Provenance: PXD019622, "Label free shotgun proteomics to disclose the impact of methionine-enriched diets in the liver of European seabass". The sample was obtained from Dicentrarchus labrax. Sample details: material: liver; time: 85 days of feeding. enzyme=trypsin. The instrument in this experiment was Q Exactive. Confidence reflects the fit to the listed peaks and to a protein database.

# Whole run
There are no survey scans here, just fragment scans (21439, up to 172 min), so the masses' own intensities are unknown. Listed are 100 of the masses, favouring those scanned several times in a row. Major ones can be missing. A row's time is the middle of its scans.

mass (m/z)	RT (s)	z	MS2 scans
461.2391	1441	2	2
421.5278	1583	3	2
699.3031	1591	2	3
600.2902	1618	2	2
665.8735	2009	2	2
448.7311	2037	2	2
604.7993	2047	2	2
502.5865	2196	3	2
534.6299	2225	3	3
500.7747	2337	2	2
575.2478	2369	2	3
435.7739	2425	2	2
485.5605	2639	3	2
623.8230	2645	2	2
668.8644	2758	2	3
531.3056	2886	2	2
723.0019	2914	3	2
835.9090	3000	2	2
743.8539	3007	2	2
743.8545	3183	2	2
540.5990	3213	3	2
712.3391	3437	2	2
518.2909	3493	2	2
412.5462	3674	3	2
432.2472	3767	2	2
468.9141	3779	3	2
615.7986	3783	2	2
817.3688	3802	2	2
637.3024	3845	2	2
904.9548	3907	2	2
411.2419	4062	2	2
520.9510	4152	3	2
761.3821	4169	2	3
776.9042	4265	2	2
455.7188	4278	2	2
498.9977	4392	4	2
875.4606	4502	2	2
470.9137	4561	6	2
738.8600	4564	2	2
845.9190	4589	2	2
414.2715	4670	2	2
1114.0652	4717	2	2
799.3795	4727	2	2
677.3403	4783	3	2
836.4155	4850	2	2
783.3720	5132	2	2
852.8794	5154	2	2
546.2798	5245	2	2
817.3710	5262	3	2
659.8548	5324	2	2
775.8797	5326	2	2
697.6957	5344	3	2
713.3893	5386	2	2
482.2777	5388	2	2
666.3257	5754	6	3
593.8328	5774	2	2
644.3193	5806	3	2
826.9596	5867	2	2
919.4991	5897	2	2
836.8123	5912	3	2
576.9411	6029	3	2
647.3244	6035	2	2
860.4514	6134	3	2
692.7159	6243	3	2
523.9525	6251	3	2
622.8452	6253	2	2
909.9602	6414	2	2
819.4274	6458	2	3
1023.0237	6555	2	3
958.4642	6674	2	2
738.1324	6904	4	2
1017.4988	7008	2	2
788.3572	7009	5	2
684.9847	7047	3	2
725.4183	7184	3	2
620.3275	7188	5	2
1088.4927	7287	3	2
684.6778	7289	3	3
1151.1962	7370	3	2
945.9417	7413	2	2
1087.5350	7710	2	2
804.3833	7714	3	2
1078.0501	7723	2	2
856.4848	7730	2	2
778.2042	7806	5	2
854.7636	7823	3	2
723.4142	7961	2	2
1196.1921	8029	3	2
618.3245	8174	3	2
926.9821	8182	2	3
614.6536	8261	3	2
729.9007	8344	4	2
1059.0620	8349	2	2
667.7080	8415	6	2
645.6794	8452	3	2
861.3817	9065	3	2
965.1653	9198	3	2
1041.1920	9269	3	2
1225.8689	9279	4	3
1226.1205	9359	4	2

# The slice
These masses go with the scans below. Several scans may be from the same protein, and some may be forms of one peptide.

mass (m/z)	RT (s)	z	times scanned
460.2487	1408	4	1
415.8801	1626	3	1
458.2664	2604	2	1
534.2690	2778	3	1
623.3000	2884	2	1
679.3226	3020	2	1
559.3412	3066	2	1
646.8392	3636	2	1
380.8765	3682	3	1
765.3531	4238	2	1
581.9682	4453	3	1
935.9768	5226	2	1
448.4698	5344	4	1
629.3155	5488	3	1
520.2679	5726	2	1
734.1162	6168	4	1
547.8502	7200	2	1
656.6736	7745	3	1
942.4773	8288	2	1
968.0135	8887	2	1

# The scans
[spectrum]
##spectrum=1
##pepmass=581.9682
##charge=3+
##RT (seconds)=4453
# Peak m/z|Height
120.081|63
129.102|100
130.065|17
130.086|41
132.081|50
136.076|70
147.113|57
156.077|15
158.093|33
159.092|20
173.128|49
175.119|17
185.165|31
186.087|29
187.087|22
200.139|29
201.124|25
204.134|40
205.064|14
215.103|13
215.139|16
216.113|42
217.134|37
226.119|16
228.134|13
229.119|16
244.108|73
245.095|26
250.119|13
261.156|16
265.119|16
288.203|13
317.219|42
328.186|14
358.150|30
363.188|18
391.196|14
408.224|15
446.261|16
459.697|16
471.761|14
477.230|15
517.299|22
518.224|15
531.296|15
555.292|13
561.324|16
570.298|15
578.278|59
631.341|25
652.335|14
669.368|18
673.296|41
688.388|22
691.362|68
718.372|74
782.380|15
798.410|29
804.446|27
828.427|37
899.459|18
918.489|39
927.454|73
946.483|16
Interpretation: NALRDVEEVSNAELGK (confident)
Source protein: FYVE, RhoGEF and PH domain containing 4a (fgd4a, A0A8C4H9E9)
Fragment matches: 147.113 y1, 204.134 y2, 317.219 y3, 446.261 y4, 517.299 y5, 631.341 y6, 718.372 y7, 946.483 y9, 186.087 b2, 570.298 b5, 669.368 b6, 798.410 b7, 927.454 b8, 129.102 y1-18, 130.086 y1-17, 652.335 b6-17, 391.196 b7-17^2, 158.093 a2, 899.459 a8
Another precursor seems to contribute: GWNILTNSEK [z=2] - 244.108 b2, 358.150 b3, 363.188 y3, 477.230 y4, 578.278 y5, 691.362 y6, 804.446 y7, 918.489 y8

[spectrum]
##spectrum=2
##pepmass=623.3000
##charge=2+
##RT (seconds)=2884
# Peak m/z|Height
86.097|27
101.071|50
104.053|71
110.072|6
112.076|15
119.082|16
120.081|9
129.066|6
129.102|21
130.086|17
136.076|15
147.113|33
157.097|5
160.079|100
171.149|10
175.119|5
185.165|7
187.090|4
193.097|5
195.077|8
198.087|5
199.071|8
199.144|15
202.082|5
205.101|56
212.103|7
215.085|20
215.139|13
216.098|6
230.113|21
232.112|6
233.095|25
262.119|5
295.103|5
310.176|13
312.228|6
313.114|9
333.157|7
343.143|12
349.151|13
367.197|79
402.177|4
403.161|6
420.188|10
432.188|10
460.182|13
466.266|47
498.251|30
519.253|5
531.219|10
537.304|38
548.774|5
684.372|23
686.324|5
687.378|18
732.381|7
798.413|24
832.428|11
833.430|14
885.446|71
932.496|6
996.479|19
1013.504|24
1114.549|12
Interpretation: MTQSNFAVGYK (confident)
Source protein: Non-selective voltage-gated ion channel VDAC2 (A0A8P4KNI7)
Fragment matches: 147.113 y1, 310.176 y2, 367.197 y3, 466.266 y4, 537.304 y5, 684.372 y6, 798.413 y7, 885.446 y8, 1013.504 y9, 1114.549 y10, 233.095 b2, 129.102 y1-18, 130.086 y1-17, 996.479 y9-17, 498.251 y9-18^2, 548.774 y10-18^2, 215.085 b2-18, 343.143 b3-18, 205.101 a2, 333.157 a3, 157.097 int(VG), 198.087 int(QS-18), 202.082 int(SN), 212.103 int(TQ-18), 216.098 int(QS), 230.113 int(TQ), 262.119 int(NF), 349.151 int(SNF), 420.188 int(SNFA), 101.071 immonium Q, 104.053 immonium M, 120.081 immonium F, 136.076 immonium Y

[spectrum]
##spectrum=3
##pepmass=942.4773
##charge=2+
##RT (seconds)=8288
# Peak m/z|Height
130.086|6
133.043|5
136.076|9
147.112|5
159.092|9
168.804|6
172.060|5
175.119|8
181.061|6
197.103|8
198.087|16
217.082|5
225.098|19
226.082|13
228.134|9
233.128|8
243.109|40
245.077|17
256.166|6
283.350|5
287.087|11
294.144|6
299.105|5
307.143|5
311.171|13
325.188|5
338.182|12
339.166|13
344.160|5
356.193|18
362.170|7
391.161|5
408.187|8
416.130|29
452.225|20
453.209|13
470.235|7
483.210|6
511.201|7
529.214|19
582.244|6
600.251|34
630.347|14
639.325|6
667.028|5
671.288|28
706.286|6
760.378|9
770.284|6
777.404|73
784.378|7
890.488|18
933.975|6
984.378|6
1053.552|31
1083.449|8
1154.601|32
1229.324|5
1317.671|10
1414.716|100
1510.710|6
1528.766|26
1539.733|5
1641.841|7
Interpretation: QNINPYTYLPFGFGPR (confident)
Source protein: unspecific monooxygenase (LOC127355583, A0A8C4GZF9)
Fragment matches: 175.119 y1, 777.404 y7, 890.488 y8, 1053.552 y9, 1154.601 y10, 1317.671 y11, 1414.716 y12, 1528.766 y13, 1641.841 y14, 243.109 b2, 356.193 b3, 470.235 b4, 760.378 y7-17, 225.098 b2-18, 226.082 b2-17, 338.182 b3-18, 339.166 b3-17, 452.225 b4-18, 453.209 b4-17, 228.134 int(NI), 325.188 int(INP), 344.160 int(PYT-18), 362.170 int(PYT), 136.076 immonium Y

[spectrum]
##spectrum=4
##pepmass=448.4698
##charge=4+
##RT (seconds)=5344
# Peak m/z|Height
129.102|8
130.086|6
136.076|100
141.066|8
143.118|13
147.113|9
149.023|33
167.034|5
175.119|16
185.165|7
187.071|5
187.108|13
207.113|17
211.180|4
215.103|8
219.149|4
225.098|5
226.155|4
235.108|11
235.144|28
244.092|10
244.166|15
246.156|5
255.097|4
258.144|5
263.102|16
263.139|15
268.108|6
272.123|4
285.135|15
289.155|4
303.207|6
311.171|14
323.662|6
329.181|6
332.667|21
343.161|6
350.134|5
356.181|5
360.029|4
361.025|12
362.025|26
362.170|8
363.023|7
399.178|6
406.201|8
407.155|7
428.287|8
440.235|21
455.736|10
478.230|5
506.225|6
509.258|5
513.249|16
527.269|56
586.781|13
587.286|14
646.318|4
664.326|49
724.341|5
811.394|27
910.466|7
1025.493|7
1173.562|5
Interpretation: VYADGIFDVFHSGHAR (confident)
Source protein: choline-phosphate cytidylyltransferase (pcyt1aa, A0A8C4EIM3)
Fragment matches: 175.119 y1, 246.156 y2, 440.235 y4, 527.269 y5, 664.326 y6, 332.667 y6^2, 811.394 y7, 406.201 y7^2, 910.466 y8, 455.736 y8^2, 1025.493 y9, 513.249 y9^2, 586.781 y10^2, 263.139 b2, 506.225 b5, 509.258 y5-18, 646.318 y6-18, 323.662 y6-18^2, 235.144 a2, 478.230 a5, 187.071 int(AD), 187.108 int(DV-28), 207.113 int(YA-28), 215.103 int(DV), 225.098 int(HS), 235.108 int(YA), 244.092 int(ADG), 263.102 int(FD), 285.135 int(FH), 350.134 int(YAD), 362.170 int(FDV), 407.155 int(YADG), 136.076 immonium Y, 587.286 y10^2+i

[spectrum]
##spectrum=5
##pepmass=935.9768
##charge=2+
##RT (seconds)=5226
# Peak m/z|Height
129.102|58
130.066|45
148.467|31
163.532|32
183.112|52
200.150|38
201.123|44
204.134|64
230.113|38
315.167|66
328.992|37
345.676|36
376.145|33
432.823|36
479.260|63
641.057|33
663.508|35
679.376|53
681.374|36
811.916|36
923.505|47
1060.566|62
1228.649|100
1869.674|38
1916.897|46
Interpretation: VTQGQEPAHLMSLFQGK (fairly confident)
Source protein: Macrophage-capping protein (A0A8C4ELK4)
Fragment matches: 204.134 y2, 479.260 y4, 679.376 y6, 923.505 y8, 1060.566 y9, 1228.649 y11, 201.123 b2, 129.102 y1-18, 315.167 y3-17, 183.112 b2-18, 230.113 int(TQ)

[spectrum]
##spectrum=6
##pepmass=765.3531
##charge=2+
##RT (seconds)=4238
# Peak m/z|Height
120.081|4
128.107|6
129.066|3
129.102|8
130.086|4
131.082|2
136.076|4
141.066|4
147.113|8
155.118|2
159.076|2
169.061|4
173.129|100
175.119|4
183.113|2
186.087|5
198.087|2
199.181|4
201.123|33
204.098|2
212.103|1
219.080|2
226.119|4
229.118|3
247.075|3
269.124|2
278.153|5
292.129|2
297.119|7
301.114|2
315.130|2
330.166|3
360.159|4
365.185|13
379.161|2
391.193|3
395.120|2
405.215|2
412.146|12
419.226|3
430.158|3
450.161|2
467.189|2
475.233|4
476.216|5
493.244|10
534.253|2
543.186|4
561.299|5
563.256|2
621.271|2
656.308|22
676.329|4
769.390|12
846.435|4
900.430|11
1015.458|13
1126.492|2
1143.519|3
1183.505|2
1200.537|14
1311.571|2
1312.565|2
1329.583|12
Interpretation: TVEGQDMLYQSMK (confident)
Source protein: AP complex subunit beta (ap1b1, A0A8C4IGX0)
Fragment matches: 147.113 y1, 278.153 y2, 365.185 y3, 493.244 y4, 656.308 y5, 769.390 y6, 900.430 y7, 1015.458 y8, 1143.519 y9, 1200.537 y10, 1329.583 y11, 201.123 b2, 330.166 b3, 129.102 y1-18, 130.086 y1-17, 475.233 y4-18, 476.216 y4-17, 1126.492 y9-17, 563.256 y9-18^2, 1183.505 y10-17, 1311.571 y11-18, 1312.565 y11-17, 183.113 b2-18, 173.129 a2, 186.087 int(GQ), 219.080 int(SM), 229.118 int(VE), 247.075 int(DM), 292.129 int(YQ), 297.119 int(EGQ-18), 301.114 int(GQD), 315.130 int(EGQ), 360.159 int(DML), 379.161 int(YQS), 405.215 int(LYQ), 430.158 int(EGQD), 136.076 immonium Y

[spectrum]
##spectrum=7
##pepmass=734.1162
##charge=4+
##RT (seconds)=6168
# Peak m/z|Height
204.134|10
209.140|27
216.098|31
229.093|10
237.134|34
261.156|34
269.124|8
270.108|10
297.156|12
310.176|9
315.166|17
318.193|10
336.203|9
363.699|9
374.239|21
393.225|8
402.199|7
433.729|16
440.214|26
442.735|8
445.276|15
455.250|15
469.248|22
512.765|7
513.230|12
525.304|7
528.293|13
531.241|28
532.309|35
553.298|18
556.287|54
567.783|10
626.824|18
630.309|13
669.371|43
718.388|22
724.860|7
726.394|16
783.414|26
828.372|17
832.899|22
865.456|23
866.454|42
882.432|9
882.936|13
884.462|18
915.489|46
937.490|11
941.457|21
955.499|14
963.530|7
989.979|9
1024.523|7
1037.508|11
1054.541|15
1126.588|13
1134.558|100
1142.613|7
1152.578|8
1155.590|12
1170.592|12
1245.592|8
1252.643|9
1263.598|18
Interpretation: HVVGYLGGTASQVSEGKEPGDFWSALGGK (confident)
Source protein: Macrophage-capping protein (A0A8C4ELK4)
Fragment matches: 204.134 y2, 261.156 y3, 374.239 y4, 445.276 y5, 532.309 y6, 718.388 y7, 865.456 y8, 1037.508 y10, 1134.558 y11, 567.783 y11^2, 1263.598 y12, 724.860 y14^2, 832.899 y16^2, 882.432 y17^2, 989.979 y19^2, 237.134 b2, 336.203 b3, 393.225 b4, 556.287 b5, 669.371 b6, 726.394 b7, 363.699 b7^2, 783.414 b8, 884.462 b9, 442.735 b9^2, 955.499 b10, 1170.592 b12, 1245.592 y12-18, 318.193 b3-18, 866.454 b9-18, 433.729 b9-18^2, 937.490 b10-18, 469.248 b10-18^2, 1024.523 b11-18, 512.765 b11-18^2, 1152.578 b12-18, 626.824 b13-17^2, 209.140 a2, 528.293 a5, 216.098 int(SQ), 270.108 int(PGD), 297.156 int(SQV-18), 315.166 int(SQV), 402.199 int(SQVS), 882.936 y17^2+i

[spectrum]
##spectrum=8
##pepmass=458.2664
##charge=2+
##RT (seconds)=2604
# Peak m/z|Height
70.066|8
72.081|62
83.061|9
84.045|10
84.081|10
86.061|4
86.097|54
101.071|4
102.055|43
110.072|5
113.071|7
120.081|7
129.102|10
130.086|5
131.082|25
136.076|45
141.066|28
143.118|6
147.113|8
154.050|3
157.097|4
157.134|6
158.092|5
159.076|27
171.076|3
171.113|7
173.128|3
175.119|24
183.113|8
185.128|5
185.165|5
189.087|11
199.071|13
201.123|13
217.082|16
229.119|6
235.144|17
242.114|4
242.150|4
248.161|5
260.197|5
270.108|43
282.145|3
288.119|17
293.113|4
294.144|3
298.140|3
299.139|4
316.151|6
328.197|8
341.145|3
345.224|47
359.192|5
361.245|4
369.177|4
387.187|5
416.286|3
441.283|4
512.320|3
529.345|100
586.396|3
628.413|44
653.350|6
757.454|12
Interpretation: ASEVAIGIR (confident)
Source protein: Macrophage-capping protein (A0A8C4ELK4)
Fragment matches: 175.119 y1, 345.224 y3, 529.345 y5, 628.413 y6, 757.454 y7, 159.076 b2, 288.119 b3, 387.187 b4, 158.092 y1-17, 328.197 y3-17, 441.283 y4-17, 512.320 y5-17, 141.066 b2-18, 270.108 b3-18, 369.177 b4-18, 131.082 a2, 359.192 a4, 143.118 int(VA-28), 157.134 int(AI-28), 171.113 int(VA), 185.128 int(AI), 189.087 int(SE-28), 199.071 int(SE-18), 201.123 int(EV-28), 217.082 int(SE), 229.119 int(EV), 242.150 int(AIG), 298.140 int(SEV-18), 316.151 int(SEV), 72.081 immonium V, 84.045 immonium E-18, 86.097 immonium L/I, 102.055 immonium E

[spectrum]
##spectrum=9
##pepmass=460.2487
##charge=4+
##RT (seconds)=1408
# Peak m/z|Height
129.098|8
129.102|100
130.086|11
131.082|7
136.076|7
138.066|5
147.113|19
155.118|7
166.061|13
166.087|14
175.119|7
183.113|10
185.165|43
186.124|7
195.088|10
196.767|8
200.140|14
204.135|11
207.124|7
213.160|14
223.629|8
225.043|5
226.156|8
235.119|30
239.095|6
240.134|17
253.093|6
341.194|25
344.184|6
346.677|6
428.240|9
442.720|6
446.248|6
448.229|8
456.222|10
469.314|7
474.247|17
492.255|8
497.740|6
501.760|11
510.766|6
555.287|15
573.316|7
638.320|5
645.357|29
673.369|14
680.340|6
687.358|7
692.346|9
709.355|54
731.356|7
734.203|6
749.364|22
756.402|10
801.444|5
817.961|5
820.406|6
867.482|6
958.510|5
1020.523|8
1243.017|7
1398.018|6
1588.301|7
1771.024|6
Interpretation: EKPHVNIGTIGHVDHGK (confident)
Source protein: Elongation factor Tu (tufm, A0A8P4GFF2)
Fragment matches: 147.113 y1, 204.135 y2, 341.194 y3, 456.222 y4, 555.287 y5, 692.346 y6, 346.677 y6^2, 749.364 y7, 1020.523 y10, 510.766 y10^2, 492.255 b4, 129.102 y1-18, 130.086 y1-17, 186.124 y2-18, 731.356 y7-18, 501.760 y10-18^2, 240.134 b2-18, 474.247 b4-18, 573.316 b5-18, 687.358 b6-18, 344.184 b6-18^2, 958.510 b9-18, 448.229 int(PHVN)

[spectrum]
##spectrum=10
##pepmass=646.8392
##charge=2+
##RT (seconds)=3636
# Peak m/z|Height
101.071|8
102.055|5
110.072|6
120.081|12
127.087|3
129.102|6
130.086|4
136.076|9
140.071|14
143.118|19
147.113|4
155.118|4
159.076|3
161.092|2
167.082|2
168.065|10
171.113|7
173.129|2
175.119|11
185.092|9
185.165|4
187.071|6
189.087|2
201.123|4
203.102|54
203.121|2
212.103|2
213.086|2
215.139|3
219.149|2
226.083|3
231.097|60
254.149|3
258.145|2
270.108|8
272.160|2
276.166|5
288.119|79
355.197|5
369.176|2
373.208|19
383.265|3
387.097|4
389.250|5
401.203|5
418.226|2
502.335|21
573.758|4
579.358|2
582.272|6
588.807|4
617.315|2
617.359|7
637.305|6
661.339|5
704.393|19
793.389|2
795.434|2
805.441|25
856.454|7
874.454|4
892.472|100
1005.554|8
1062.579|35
Interpretation: TEGISTSDIITR (fairly confident)
Source protein: choline-phosphate cytidylyltransferase (pcyt1aa, A0A8C4EIM3)
Fragment matches: 175.119 y1, 276.166 y2, 389.250 y3, 502.335 y4, 617.359 y5, 704.393 y6, 805.441 y7, 892.472 y8, 1005.554 y9, 1062.579 y10, 231.097 b2, 288.119 b3, 401.203 b4, 874.454 y8-18, 213.086 b2-18, 270.108 b3-18, 203.102 a2, 373.208 a4, 143.118 int(GI-28), 159.076 int(EG-28), 161.092 int(ST-28), 171.113 int(GI), 173.129 int(IS-28), 187.071 int(EG), 189.087 int(ST), 201.123 int(IS), 215.139 int(IT), 258.145 int(GIS), 102.055 immonium E

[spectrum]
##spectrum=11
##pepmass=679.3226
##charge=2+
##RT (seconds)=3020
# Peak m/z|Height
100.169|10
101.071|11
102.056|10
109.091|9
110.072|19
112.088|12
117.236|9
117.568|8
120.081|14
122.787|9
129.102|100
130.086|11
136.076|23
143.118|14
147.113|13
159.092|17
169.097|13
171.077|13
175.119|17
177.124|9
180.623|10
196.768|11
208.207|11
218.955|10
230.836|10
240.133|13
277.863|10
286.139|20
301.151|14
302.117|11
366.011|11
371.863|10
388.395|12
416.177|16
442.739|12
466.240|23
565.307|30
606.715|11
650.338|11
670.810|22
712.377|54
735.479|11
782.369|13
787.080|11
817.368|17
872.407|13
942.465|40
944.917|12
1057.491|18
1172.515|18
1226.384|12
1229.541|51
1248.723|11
Interpretation: KGDDTEFVGFSR (confident)
Source protein: Elongation factor Tu (tufm, A0A8P4GFF2)
Fragment matches: 175.119 y1, 466.240 y4, 565.307 y5, 712.377 y6, 942.465 y8, 1057.491 y9, 1172.515 y10, 1229.541 y11, 301.151 b3, 416.177 b4, 169.097 b2-17, 670.810 p-17^2, 102.056 immonium E, 112.088 immonium R-17, 120.081 immonium F

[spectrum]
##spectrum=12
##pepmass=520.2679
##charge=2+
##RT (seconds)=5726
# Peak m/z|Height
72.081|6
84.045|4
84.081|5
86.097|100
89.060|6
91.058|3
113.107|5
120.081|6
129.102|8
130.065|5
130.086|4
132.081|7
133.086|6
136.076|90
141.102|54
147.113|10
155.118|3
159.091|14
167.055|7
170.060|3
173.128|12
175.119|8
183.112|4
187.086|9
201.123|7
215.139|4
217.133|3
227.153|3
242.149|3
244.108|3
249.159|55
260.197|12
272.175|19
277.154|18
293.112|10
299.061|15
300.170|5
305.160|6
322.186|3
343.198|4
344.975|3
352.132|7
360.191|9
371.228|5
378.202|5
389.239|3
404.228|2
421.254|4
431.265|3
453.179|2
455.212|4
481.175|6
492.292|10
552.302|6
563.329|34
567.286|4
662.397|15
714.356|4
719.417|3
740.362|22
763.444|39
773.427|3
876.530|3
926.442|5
Interpretation: IWGMYELK (confident)
Source protein: unspecific monooxygenase (LOC127355583, A0A8C4GZF9)
Fragment matches: 147.113 y1, 260.197 y2, 389.239 y3, 552.302 y4, 740.362 y6, 926.442 y7, 300.170 b2, 129.102 y1-18, 130.086 y1-17, 371.228 y3-18, 455.212 y7-17^2, 272.175 a2, 352.132 int(GMY), 481.175 int(GMYE), 84.045 immonium E-18, 84.081 immonium K-17, 86.097 immonium L/I, 136.076 immonium Y, 159.091 immonium W
Another precursor seems to contribute: YLTVAAVFR [z=2] - 175.119 y1, 277.154 b2, 322.186 y2, 378.202 b3, 421.254 y3, 492.292 y4, 563.329 y5, 662.397 y6, 763.444 y7, 876.530 y8

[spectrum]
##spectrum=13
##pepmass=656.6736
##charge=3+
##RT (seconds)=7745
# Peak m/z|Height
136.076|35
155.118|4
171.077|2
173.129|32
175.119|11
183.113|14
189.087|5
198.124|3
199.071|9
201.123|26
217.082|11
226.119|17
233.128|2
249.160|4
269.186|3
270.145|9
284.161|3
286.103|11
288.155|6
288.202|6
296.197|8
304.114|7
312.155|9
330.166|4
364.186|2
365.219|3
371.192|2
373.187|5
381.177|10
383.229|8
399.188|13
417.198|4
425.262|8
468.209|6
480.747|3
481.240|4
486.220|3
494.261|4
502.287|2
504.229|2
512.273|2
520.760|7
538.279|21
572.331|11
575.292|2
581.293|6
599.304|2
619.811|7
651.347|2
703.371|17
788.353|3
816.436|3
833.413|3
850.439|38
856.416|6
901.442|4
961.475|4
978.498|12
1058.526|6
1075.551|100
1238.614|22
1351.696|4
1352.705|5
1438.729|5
Interpretation: LSESLSLYPQFMFHLR (confident)
Source protein: Protein transport protein SEC23 (sec23b, A0A8C4IDX6)
Fragment matches: 175.119 y1, 288.202 y2, 425.262 y3, 572.331 y4, 703.371 y5, 850.439 y6, 978.498 y7, 1075.551 y8, 538.279 y8^2, 1238.614 y9, 619.811 y9^2, 1351.696 y10, 1438.729 y11, 201.123 b2, 330.166 b3, 417.198 b4, 833.413 y6-17, 961.475 y7-17, 481.240 y7-17^2, 1058.526 y8-17, 183.113 b2-18, 312.155 b3-18, 399.188 b4-18, 512.273 b5-18, 599.304 b6-18, 173.129 a2, 189.087 int(SE-28), 198.124 int(PQ-28), 199.071 int(SE-18), 217.082 int(SE), 226.119 int(PQ), 270.145 int(SLS-18), 286.103 int(SES-18), 288.155 int(SLS), 304.114 int(SES), 364.186 int(SLY), 373.187 int(PQF), 504.229 int(PQFM), 788.353 int(PQFMFH), 136.076 immonium Y, 1352.705 y10+i

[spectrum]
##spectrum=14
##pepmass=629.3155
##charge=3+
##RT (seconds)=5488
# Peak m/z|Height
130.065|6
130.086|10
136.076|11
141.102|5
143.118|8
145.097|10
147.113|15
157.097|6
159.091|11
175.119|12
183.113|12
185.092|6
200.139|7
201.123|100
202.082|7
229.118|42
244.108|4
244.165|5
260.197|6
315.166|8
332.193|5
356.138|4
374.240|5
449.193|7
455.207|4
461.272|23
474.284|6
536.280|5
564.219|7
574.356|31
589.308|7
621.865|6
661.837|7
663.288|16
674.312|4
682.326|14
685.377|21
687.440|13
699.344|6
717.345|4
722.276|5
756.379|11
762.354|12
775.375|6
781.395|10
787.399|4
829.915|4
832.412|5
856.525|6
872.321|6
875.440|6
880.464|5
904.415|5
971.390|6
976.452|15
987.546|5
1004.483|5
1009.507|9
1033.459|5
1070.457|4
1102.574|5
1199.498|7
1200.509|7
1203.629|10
Interpretation: DLVSMHTDGNEIISNIK (confident)
Source protein: Echinoderm microtubule-associated protein-like 2 (eml2, A0A8C4F4L2)
Fragment matches: 147.113 y1, 260.197 y2, 374.240 y3, 461.272 y4, 574.356 y5, 687.440 y6, 987.546 y9, 1102.574 y10, 1203.629 y11, 229.118 b2, 1070.457 b10, 1199.498 b11, 130.086 y1-17, 661.837 y12-18^2, 201.123 a2, 202.082 int(SN), 315.166 int(ISN), 356.138 int(SMH), 455.207 int(VSMH), 1200.509 b11+i

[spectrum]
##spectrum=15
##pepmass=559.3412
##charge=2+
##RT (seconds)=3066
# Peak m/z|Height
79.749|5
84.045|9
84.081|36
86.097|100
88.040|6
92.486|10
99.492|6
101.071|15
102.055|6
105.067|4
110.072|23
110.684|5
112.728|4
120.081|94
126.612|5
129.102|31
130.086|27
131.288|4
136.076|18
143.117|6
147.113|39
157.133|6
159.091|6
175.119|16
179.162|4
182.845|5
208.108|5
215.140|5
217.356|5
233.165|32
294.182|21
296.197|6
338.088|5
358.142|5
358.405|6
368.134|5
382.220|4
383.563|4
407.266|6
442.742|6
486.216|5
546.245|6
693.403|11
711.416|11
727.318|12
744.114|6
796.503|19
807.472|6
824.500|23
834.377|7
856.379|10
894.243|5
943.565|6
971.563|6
Interpretation: no confident match

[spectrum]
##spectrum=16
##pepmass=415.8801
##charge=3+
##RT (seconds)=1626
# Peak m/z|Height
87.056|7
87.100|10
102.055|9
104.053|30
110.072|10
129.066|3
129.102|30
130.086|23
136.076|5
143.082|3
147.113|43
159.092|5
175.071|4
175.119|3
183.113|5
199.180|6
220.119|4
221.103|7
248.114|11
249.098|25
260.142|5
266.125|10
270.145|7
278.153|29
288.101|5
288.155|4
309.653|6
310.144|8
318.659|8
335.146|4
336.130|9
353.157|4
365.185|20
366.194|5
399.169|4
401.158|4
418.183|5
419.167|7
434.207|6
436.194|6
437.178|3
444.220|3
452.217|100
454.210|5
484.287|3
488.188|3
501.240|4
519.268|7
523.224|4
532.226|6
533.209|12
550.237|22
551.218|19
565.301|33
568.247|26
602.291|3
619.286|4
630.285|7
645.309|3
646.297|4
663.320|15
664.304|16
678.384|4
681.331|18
Interpretation: QHSTNLISSMK (leaning)
Fragment matches: 147.113 y1, 278.153 y2, 365.185 y3, 452.217 y4, 565.301 y5, 678.384 y6, 266.125 b2, 353.157 b3, 568.247 b5, 681.331 b6, 129.102 y1-18, 130.086 y1-17, 260.142 y2-18, 434.207 y4-18, 248.114 b2-18, 249.098 b2-17, 335.146 b3-18, 336.130 b3-17, 436.194 b4-18, 437.178 b4-17, 550.237 b5-18, 551.218 b5-17, 663.320 b6-18, 664.304 b6-17, 175.071 int(SS), 270.145 int(ISS-18), 288.155 int(ISS), 87.056 immonium N, 104.053 immonium M, 110.072 immonium H

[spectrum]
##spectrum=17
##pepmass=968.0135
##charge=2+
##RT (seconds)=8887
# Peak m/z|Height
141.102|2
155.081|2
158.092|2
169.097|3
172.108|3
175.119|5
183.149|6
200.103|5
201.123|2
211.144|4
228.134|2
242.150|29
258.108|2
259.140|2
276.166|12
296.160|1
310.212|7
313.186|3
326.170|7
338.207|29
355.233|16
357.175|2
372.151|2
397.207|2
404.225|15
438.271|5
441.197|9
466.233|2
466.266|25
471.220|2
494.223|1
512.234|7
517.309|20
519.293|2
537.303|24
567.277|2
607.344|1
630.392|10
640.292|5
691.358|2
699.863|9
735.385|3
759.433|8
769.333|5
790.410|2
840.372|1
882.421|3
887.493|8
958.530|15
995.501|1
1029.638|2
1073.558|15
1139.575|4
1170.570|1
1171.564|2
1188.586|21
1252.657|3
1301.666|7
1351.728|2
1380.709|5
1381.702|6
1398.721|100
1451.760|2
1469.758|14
Interpretation: [Gln->pyro-Glu]-QLLQAPLDDAQEILQTR (confident)
Source protein: Protein transport protein SEC23 (sec23b, A0A8C4IDX6)
Fragment matches: 175.119 y1, 276.166 y2, 404.225 y3, 517.309 y4, 630.392 y5, 759.433 y6, 887.493 y7, 958.530 y8, 1073.558 y9, 1188.586 y10, 1301.666 y11, 1398.721 y12, 699.863 y12^2, 1469.758 y13, 735.385 y13^2, 338.207 b3, 466.266 b4, 537.303 b5, 158.092 y1-17, 259.140 y2-17, 1170.570 y10-18, 1171.564 y10-17, 1380.709 y12-18, 1381.702 y12-17, 1451.760 y13-18, 790.410 y14-18^2, 519.293 b5-18, 310.212 a3, 438.271 a4, 141.102 int(AP-28), 169.097 int(AP), 172.108 int(QA-28), 183.149 int(PL-28), 200.103 int(QA), 211.144 int(PL), 242.150 int(LQ), 258.108 int(QE), 313.186 int(LQA), 326.170 int(PLD), 355.233 int(LLQ), 397.207 int(APLD), 441.197 int(PLDD), 512.234 int(PLDDA), 640.292 int(PLDDAQ)

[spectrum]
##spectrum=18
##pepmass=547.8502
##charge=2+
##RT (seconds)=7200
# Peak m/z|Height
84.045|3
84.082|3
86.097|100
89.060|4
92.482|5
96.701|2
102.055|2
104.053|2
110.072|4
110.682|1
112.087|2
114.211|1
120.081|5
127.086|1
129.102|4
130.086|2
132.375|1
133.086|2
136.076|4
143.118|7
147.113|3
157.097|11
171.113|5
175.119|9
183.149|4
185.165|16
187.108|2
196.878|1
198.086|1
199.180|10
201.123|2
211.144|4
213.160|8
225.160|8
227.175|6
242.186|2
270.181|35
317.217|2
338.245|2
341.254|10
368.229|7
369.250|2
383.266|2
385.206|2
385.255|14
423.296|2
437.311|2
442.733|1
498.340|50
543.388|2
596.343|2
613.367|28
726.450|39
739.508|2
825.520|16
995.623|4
Interpretation: VGLVLDLPLR (confident)
Source protein: Nucleoporin 210 (nup210, A0A8P4KN20)
Fragment matches: 175.119 y1, 385.255 y3, 498.340 y4, 613.367 y5, 726.450 y6, 825.520 y7, 995.623 y9, 157.097 b2, 270.181 b3, 369.250 b4, 368.229 y3-17, 596.343 y5-17, 129.102 a2, 242.186 a3, 341.254 a4, 143.118 int(GL-28), 171.113 int(GL), 183.149 int(LP-28), 185.165 int(LV-28), 211.144 int(LP), 213.160 int(LV), 383.266 int(GLVL), 86.097 immonium L/I, 112.087 immonium R-17

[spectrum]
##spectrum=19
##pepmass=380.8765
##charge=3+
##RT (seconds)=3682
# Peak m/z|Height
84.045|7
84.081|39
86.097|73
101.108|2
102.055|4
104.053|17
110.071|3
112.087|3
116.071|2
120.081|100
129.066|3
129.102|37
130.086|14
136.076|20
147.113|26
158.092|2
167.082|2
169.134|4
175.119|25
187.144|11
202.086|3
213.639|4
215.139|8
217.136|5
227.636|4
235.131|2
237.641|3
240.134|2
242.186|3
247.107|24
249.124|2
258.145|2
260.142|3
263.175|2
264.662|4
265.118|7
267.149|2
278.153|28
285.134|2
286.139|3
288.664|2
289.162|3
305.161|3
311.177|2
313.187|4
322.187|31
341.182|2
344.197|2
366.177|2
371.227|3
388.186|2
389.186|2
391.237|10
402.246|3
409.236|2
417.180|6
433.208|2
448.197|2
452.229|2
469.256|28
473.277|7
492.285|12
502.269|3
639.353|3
Interpretation: IKEMFTIMK (confident)
Source protein: unspecific monooxygenase (LOC127355583, A0A8C4GZF9)
Fragment matches: 147.113 y1, 278.153 y2, 391.237 y3, 492.285 y4, 639.353 y5, 242.186 b2, 371.227 b3, 502.269 b4, 129.102 y1-18, 130.086 y1-17, 260.142 y2-18, 237.641 y4-18^2, 311.177 y5-18^2, 187.144 int(TI-28), 215.139 int(TI), 240.134 int(KE-18), 249.124 int(FT), 258.145 int(KE), 389.186 int(KEM), 84.045 immonium E-18, 84.081 immonium K-17, 86.097 immonium L/I, 101.108 immonium K, 102.055 immonium E, 104.053 immonium M, 120.081 immonium F

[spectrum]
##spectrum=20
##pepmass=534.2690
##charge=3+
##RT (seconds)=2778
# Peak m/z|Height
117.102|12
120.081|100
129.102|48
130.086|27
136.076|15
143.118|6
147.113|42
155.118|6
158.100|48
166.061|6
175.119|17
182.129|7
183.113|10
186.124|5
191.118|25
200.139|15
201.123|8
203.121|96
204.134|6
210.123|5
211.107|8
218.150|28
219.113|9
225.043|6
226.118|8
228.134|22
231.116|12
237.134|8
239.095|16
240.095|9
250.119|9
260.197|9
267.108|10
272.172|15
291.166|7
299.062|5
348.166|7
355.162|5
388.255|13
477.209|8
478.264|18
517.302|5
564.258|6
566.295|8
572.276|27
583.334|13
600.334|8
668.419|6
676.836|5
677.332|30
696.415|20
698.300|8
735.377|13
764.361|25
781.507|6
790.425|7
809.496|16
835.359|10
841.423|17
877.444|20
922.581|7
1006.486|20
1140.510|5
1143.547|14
Interpretation: MVQVHELSC[Carbamidomethyl]EGIAK (fairly confident)
Source protein: Protein transport protein SEC23 (sec23b, A0A8C4IDX6)
Fragment matches: 147.113 y1, 218.150 y2, 388.255 y4, 517.302 y5, 677.332 y6, 764.361 y7, 877.444 y8, 1006.486 y9, 1143.547 y10, 572.276 y10^2, 735.377 y13^2, 231.116 b2, 129.102 y1-18, 130.086 y1-17, 200.139 y2-18, 201.123 y2-17, 676.836 y12-18^2, 203.121 a2

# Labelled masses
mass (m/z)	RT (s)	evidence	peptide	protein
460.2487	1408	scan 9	EKPHVNIGTIGHVDHGK	tufm
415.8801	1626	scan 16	QHSTNLISSMK (uncertain)	-
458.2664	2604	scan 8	ASEVAIGIR	Macrophage-capping protein (A0A8C4ELK4)
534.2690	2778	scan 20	MVQVHELSC[Carbamidomethyl]EGIAK	sec23b
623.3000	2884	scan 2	MTQSNFAVGYK	Non-selective voltage-gated ion channel VDAC2 (A0A8P4KNI7)
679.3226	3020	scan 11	KGDDTEFVGFSR	tufm
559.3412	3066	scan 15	no label	-
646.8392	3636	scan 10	TEGISTSDIITR	pcyt1aa
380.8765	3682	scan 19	IKEMFTIMK	unspecific monooxygenase (A0A8C4GZF9)
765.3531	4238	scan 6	TVEGQDMLYQSMK	ap1b1
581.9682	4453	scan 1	NALRDVEEVSNAELGK	fgd4a
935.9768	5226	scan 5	VTQGQEPAHLMSLFQGK	Macrophage-capping protein (A0A8C4ELK4)
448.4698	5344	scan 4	VYADGIFDVFHSGHAR	pcyt1aa
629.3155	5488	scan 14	DLVSMHTDGNEIISNIK	eml2
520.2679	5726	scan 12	IWGMYELK	unspecific monooxygenase (A0A8C4GZF9)
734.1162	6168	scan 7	HVVGYLGGTASQVSEGKEPGDFWSALGGK	Macrophage-capping protein (A0A8C4ELK4)
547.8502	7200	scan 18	VGLVLDLPLR	nup210
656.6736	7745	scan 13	LSESLSLYPQFMFHLR	sec23b
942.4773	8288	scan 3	QNINPYTYLPFGFGPR	unspecific monooxygenase (A0A8C4GZF9)
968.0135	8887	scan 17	[Gln->pyro-Glu]-QLLQAPLDDAQEILQTR	sec23b

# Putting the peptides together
- Scans 3, 12 and 19: 3 peptides of unspecific monooxygenase (LOC127355583, A0A8C4GZF9). These scans cover residues 71-78, 142-150 and 426-441 of its 502 residues.
- Scans 4 and 10: 2 peptides of choline-phosphate cytidylyltransferase (pcyt1aa, A0A8C4EIM3). These scans cover residues 77-92 and 195-206 of its 377 residues.
- Scans 5, 7 and 8: 3 peptides of Macrophage-capping protein (A0A8C4ELK4). These scans cover residues 184-192, 477-493 and 571-599 of its 727 residues.
- Scans 9 and 11: 2 peptides of Elongation factor Tu (tufm, A0A8P4GFF2). These scans cover residues 57-73 and 289-300 of its 453 residues.
- Scans 13, 17 and 20: 3 peptides of Protein transport protein SEC23 (sec23b, A0A8C4IDX6). These scans cover residues 172-185, 571-586 and 684-700 of its 766 residues.